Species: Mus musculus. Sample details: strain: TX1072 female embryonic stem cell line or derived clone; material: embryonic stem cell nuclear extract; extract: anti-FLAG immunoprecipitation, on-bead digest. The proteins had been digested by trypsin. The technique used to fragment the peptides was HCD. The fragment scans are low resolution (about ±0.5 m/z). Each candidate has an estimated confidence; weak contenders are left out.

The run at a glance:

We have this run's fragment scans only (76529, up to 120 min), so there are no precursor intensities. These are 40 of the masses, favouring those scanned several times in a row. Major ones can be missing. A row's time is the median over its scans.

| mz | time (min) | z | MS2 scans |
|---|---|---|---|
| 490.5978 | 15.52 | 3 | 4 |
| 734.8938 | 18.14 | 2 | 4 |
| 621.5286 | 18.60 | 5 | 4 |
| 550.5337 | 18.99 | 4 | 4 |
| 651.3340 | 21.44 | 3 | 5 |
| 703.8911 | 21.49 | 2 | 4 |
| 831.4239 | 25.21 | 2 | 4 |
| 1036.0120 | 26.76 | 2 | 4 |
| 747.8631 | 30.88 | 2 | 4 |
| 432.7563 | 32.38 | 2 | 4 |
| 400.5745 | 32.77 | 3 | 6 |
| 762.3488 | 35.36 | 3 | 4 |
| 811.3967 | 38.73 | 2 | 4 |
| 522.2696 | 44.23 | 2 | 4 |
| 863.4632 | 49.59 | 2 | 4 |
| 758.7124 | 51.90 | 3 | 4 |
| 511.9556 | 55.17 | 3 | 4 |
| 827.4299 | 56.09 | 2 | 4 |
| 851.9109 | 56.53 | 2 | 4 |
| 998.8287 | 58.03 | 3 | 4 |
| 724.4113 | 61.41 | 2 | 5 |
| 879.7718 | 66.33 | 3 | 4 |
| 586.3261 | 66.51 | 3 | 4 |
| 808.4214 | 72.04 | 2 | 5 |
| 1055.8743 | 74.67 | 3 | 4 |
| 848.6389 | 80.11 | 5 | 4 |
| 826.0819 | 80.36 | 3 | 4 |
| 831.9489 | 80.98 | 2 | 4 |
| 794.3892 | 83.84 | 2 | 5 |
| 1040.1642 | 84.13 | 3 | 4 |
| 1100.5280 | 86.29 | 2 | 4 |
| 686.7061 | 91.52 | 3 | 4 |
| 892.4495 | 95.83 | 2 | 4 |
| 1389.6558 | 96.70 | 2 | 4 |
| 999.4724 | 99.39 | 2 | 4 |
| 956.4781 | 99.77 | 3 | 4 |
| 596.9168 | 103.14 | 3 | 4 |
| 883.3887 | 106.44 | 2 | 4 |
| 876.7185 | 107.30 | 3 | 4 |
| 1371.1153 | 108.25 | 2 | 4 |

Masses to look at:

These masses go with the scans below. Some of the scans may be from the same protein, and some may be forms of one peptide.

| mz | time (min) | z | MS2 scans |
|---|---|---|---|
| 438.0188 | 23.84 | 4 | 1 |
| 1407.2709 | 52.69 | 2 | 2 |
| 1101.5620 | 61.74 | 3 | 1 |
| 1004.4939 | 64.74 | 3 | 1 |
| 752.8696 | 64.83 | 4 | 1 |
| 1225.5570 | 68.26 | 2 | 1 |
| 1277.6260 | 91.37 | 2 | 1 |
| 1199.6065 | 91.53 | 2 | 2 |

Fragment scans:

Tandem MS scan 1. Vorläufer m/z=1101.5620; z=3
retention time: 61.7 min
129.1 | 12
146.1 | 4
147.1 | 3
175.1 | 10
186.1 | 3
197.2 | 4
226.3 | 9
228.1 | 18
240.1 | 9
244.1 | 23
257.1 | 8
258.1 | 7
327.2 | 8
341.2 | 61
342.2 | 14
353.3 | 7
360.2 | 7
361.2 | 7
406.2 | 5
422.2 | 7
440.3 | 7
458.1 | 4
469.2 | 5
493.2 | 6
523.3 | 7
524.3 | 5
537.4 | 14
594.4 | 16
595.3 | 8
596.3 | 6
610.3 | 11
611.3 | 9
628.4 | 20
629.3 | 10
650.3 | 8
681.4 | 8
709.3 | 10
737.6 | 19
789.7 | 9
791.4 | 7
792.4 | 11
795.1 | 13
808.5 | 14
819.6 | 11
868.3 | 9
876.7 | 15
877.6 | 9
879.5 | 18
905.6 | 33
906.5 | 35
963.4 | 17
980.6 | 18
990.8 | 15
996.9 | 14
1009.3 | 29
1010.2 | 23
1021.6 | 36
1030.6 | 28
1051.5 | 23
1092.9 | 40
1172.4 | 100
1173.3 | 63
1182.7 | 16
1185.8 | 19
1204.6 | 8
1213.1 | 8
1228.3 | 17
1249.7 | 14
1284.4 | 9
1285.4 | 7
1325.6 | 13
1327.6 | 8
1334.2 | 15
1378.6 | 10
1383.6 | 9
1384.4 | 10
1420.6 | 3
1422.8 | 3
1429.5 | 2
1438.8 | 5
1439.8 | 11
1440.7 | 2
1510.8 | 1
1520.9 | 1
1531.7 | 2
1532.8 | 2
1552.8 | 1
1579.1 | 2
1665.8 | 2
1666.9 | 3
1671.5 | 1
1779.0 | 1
Peak identities:
129.1 → y1-18
228.1 → b2
244.1 → y2
327.2 → b3
341.2 → y3
422.2 → y4-18
440.3 → y4
523.3 → b5-17
537.4 → y5
681.4 → b12^2+
791.4 → b7
819.6 → b14^2+
876.7 → b15^2+
1092.9 → y19^2+
1228.3 → b21^2+
1284.4 → b22^2+
1334.2 → b23^2+
1383.6 → b24^2+
1665.8 → y15
1666.9 → y15 isotope
Suggested sequence: INVVNNHQAKQN[Deamidated]LYDLDEDDDIVVPVPPK
Est. probability: 35%
Alternative assignments: INVVNNHQAKQ[Deamidated]NLYDLDEDDDIVVPVPPK (20%); INVVN[Deamidated]NHQAKQNLYDLDEDDDIVVPVPPK (20%); INVVNN[Deamidated]HQAKQNLYDLDEDDDIVVPVPPK (10%); something unlisted (15%)
Localization is not certain.
Protein: Polymerase delta-interacting protein 3 (Poldip3, Q8BG81)

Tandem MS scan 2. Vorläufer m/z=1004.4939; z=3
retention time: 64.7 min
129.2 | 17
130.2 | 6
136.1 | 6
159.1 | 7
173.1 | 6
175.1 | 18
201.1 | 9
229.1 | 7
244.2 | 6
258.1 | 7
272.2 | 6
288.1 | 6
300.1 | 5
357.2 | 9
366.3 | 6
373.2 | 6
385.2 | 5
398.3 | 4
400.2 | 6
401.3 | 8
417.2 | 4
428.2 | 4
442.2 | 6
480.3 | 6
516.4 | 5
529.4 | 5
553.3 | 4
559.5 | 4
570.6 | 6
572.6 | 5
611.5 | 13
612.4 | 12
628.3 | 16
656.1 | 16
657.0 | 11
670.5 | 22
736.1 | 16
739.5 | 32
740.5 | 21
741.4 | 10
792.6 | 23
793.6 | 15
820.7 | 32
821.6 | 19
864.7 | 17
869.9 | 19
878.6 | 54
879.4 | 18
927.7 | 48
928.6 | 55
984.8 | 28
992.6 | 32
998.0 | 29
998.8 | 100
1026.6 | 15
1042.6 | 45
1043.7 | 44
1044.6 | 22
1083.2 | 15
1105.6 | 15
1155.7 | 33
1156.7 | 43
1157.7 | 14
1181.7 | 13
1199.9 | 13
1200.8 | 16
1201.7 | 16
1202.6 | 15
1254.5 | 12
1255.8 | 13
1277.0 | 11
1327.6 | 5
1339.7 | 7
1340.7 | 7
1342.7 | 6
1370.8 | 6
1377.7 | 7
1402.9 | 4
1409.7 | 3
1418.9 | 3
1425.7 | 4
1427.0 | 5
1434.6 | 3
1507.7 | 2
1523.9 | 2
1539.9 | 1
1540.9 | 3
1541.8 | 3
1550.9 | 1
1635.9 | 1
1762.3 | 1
Peak identities:
175.1 → y1
201.1 → y3^2+
288.1 → y2
401.3 → y3
611.5 → y5
628.3 → y11^2+
878.6 → b16^2+
928.6 → b17^2+
984.8 → b18^2+
998.8 → prec-18^3+
1026.6 → y9-17 or b19-18^2+
1156.7 → y10
1157.7 → y10 isotope
1199.9 → y21^2+
1255.8 → y11
1427.0 → y13
1523.9 → y14-17
1540.9 → y14
1541.8 → y14 isotope
Suggested sequence: CLDGQPMKCNLHMNGNVITSDQ[Deamidated]PILLR
Est. probability: 70%
Alternative assignments: CLDGQPMKCNLHMNGNVITSDQPILLR as its M+1 isotope (15%); something unlisted (15%)
Deamidation and a 13C precursor both add about 1 Da.
Protein: Polymerase delta-interacting protein 3 (Poldip3, Q8BG81)

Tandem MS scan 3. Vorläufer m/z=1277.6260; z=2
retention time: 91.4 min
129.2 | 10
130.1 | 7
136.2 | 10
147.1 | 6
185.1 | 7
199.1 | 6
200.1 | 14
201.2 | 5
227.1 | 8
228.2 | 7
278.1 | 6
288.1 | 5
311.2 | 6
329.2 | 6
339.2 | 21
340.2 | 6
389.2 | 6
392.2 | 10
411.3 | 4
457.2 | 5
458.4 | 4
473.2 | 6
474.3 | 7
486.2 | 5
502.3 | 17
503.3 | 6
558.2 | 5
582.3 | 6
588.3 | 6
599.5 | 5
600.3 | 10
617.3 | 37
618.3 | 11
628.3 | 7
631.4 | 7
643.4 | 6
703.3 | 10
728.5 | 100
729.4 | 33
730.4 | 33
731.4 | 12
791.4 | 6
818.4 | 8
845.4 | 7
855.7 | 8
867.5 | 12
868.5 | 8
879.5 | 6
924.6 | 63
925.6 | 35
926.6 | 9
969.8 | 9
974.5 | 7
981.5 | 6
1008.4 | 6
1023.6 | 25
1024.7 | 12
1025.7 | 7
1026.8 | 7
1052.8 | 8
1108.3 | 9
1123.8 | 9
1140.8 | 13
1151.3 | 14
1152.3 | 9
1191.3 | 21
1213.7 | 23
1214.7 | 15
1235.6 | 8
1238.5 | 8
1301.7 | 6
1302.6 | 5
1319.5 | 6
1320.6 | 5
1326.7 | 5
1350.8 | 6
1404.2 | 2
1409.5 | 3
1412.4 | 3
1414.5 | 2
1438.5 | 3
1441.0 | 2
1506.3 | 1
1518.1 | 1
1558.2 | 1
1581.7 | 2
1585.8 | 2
Peak identities:
129.2 → y1-18
136.2 → Imm-Y
147.1 → y1
278.1 → y2
311.2 → a3
339.2 → b3
389.2 → y3-17
474.3 → a4
502.3 → b4
503.3 → b4 isotope
600.3 → b5-17
617.3 → b5
618.3 → b5 isotope
631.4 → y5
728.5 → y6
729.4 → y6 isotope
730.4 → b6
731.4 → b6 isotope
845.4 → b7
855.7 → y15^2+
924.6 → y8
925.6 → y8 isotope
969.8 → y17^2+
974.5 → b8
1023.6 → y9
1024.7 → y9 isotope
1319.5 → b11
1320.6 → b11 isotope
1350.8 → y12
Suggested sequence: [Gln->pyro-Glu]-QNLYDLDEDDDIVVPVPPKQMK
Est. probability: 99%
Protein: Polymerase delta-interacting protein 3 (Poldip3, Q8BG81)

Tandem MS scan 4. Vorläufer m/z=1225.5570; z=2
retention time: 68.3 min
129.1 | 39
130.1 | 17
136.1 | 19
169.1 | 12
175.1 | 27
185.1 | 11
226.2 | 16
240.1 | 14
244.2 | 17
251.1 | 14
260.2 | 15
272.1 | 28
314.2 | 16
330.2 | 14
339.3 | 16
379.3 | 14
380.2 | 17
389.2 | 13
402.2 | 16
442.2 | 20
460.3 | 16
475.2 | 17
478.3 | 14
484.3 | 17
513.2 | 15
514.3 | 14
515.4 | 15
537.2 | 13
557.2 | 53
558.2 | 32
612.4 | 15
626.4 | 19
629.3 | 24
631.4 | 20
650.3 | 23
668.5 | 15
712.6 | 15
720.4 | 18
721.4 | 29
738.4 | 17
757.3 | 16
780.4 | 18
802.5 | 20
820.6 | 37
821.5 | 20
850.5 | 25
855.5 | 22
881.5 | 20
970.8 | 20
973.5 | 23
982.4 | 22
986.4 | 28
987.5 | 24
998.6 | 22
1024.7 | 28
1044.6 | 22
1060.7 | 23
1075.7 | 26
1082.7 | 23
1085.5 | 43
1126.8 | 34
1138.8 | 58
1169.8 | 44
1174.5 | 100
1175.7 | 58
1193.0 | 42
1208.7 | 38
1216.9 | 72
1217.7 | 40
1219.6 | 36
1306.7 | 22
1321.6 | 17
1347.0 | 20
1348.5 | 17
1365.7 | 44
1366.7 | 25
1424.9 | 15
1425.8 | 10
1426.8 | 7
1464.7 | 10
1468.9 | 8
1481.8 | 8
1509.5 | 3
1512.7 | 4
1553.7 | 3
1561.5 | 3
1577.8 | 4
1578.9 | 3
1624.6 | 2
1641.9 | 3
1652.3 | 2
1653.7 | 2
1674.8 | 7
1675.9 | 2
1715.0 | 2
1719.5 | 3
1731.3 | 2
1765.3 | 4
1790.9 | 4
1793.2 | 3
Peak identities:
136.1 → Imm-Y
175.1 → y1
402.2 → b4 or y3
515.4 → y4
537.2 → a5
612.4 → y5-17
629.3 → y5
986.4 → b9
1075.7 → y18^2+
1085.5 → b10
1138.8 → b20^2+
1216.9 → prec-18^2+
1365.7 → y11
1366.7 → y11 isotope
1464.7 → y12
1577.8 → y13
1578.9 → y13 isotope
1715.0 → y14
Suggested sequence: NGETYNGHLVSCDNWMNINLR
Est. probability: 99%
Protein: U6 snRNA-associated Sm-like protein LSm4 (Lsm4, Q9QXA5)

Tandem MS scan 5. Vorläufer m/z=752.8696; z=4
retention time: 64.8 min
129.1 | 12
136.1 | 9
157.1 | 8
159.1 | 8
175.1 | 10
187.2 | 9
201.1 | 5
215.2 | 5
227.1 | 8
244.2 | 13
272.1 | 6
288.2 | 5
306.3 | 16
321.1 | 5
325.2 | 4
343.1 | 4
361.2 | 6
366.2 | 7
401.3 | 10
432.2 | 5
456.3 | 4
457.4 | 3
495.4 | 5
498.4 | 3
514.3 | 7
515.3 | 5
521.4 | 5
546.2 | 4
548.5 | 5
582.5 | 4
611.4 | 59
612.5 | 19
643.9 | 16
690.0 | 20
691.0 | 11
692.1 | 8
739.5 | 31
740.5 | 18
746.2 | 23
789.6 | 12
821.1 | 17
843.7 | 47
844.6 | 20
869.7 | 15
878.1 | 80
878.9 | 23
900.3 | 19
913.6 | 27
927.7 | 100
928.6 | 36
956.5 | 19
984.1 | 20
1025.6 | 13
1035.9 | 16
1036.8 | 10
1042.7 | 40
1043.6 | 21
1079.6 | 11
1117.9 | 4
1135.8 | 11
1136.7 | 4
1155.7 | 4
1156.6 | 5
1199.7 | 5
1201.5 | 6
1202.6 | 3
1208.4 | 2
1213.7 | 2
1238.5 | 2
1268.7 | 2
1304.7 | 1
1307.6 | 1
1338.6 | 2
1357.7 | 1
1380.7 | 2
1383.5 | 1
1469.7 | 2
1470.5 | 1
Peak identities:
157.1 → y1-18
175.1 → y1
201.1 → y3^2+
288.2 → y2
306.3 → y5^2+
343.1 → a4
401.3 → y3
514.3 → y4
611.4 → y5
612.5 → y5 isotope
739.5 → y6
740.5 → y6 isotope
821.1 → b15^2+
878.1 → b16^2+
927.7 → b17^2+
956.5 → b9-18
984.1 → b18^2+
1025.6 → b19-18^2+ or y9-17
1042.7 → y9
1043.6 → y9 isotope
1135.8 → b21^2+
1155.7 → y10
1199.7 → b22^2+
1201.5 → b11
1202.6 → b11 isotope
1338.6 → b12
1469.7 → b13
1470.5 → b13 isotope
Suggested sequence: CLD[Dehydrated]GQPM[Oxidation]KCNLHMNGNVITSDQPILLR
Est. probability: 70%
Alternative assignments: something unlisted (30%)
Protein: Polymerase delta-interacting protein 3 (Poldip3, Q8BG81), if the peptide is right

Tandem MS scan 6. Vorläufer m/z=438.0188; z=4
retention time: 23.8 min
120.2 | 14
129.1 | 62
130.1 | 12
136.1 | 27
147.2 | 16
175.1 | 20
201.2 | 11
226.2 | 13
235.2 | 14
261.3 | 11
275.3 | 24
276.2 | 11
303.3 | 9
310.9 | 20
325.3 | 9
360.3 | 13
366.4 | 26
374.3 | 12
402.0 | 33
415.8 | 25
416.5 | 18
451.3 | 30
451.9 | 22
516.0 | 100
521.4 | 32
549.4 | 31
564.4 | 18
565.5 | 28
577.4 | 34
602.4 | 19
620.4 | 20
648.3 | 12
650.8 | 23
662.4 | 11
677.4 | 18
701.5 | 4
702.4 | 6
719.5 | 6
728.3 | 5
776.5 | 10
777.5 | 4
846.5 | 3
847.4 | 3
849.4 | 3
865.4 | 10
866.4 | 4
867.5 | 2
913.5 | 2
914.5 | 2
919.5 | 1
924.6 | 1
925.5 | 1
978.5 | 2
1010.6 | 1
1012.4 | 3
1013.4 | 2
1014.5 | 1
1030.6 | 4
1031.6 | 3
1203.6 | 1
Peak identities:
120.2 → Imm-F
129.1 → y1-18
147.2 → y1
261.3 → y4^2+
275.3 → y2
310.9 → y5^2+
360.3 → y6^2+
366.4 → b7^2+
374.3 → y3
415.8 → b8^2+
451.3 → b9^2+
516.0 → b10^2+
521.4 → y4
565.5 → b11^2+
577.4 → b5
602.4 → y5-18
620.4 → y5
701.5 → y6-18
702.4 → y6-17
719.5 → y6
919.5 → y8
1030.6 → b10
1031.6 → b10 isotope
Suggested sequence: ARLVHPGVAEVVFVKK
Est. probability: 99%
Protein: Polymerase delta-interacting protein 3 (Poldip3, Q8BG81)

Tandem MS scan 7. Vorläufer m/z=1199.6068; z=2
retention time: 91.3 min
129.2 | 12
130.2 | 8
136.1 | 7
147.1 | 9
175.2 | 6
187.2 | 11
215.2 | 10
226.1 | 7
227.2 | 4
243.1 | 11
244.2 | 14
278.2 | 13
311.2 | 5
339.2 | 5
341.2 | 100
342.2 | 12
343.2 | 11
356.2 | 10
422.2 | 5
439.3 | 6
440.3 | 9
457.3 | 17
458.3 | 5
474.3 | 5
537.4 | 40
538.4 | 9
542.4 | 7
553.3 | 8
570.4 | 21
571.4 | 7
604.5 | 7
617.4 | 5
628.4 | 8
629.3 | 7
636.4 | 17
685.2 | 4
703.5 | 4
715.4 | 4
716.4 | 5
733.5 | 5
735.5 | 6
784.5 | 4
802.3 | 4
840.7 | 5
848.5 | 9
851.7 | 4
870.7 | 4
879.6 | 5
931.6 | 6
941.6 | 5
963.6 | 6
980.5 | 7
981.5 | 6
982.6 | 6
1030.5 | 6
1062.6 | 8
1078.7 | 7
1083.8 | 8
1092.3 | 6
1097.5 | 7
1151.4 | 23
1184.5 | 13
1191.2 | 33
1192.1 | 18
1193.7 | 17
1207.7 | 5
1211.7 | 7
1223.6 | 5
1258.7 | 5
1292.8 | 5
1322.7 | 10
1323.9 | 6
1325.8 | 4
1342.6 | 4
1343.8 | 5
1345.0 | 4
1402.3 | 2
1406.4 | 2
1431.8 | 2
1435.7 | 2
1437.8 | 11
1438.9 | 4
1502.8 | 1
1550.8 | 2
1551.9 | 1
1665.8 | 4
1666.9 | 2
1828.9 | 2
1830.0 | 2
Peak identities:
129.2 → y1-18
136.1 → Imm-Y
147.1 → y1
187.2 → a2
215.2 → b2
226.1 → y2-18
244.2 → y2
341.2 → y3
343.2 → b3
422.2 → y4-18
439.3 → b4-18
440.3 → y4
457.3 → b4
458.3 → b4 isotope
537.4 → y5
538.4 → y5 isotope
542.4 → a5
553.3 → b5-17
570.4 → b5
571.4 → b5 isotope
636.4 → y6
715.4 → b6-18
716.4 → b6-17
733.5 → b6
735.5 → y7
848.5 → b7 or y8
963.6 → y9
1078.7 → y10
1083.8 → y19-18^2+
1193.7 → y11
1322.7 → y12
1323.9 → y12 isotope
1435.7 → b12
1437.8 → y13
1438.9 → y13 isotope
1665.8 → y15
1666.9 → y15 isotope
1828.9 → y16
1830.0 → y16 isotope
Suggested sequence: TIQNLYDLDEDDDIVVPVPPK
Est. probability: 99%
Protein: a variant or close relative of Polymerase delta-interacting protein 3 (Poldip3, Q8BG81)

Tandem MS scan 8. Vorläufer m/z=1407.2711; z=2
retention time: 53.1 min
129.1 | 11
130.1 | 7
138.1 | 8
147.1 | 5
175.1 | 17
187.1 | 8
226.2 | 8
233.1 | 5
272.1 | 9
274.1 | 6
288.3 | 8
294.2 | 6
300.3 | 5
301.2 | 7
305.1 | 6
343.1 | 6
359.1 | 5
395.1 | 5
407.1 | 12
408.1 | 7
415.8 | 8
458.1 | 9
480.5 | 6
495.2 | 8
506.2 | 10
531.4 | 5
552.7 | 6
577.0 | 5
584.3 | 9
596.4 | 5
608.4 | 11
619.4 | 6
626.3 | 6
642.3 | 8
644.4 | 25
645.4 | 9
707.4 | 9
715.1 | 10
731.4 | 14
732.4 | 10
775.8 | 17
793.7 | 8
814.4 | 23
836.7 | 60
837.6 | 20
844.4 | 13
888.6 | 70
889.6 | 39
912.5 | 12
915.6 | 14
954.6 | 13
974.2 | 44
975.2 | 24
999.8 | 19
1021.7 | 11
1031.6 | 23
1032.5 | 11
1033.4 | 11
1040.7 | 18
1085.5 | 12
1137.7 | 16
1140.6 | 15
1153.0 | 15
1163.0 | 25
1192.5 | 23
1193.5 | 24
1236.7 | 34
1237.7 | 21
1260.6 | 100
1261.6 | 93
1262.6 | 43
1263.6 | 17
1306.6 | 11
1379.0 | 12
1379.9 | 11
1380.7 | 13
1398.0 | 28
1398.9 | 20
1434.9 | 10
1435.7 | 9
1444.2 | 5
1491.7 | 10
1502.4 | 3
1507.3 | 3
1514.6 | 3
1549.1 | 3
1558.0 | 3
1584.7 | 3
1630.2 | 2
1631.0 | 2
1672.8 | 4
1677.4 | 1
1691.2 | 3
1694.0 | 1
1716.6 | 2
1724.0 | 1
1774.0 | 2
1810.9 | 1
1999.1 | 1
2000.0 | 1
Peak identities: -
Suggested sequence: none found

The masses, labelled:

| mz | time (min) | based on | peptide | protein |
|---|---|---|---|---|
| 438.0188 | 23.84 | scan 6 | ARLVHPGVAEVVFVKK | Poldip3 |
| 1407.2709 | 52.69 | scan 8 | unlabelled | - |
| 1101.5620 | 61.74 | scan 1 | INVVNNHQAKQN[Deamidated]LYDLDEDDDIVVPVPPK (site uncertain) | Poldip3 |
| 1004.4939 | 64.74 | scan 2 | CLDGQPMKCNLHMNGNVITSDQ[Deamidated]PILLR (uncertain) | Poldip3 |
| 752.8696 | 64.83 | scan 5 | CLD[Dehydrated]GQPM[Oxidation]KCNLHMNGNVITSDQPILLR (uncertain) | Poldip3, if the peptide is right |
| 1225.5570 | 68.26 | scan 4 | NGETYNGHLVSCDNWMNINLR | Lsm4 |
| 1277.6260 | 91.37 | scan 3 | [Gln->pyro-Glu]-QNLYDLDEDDDIVVPVPPKQMK | Poldip3 |
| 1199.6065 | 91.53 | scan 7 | TIQNLYDLDEDDDIVVPVPPK | a variant or close relative of Poldip3 |

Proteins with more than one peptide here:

- Scans 1, 2, 3, 6 and 7: 5 peptides of Polymerase delta-interacting protein 3 (Poldip3, Q8BG81) or of its close relatives. Scan 5 may belong here too.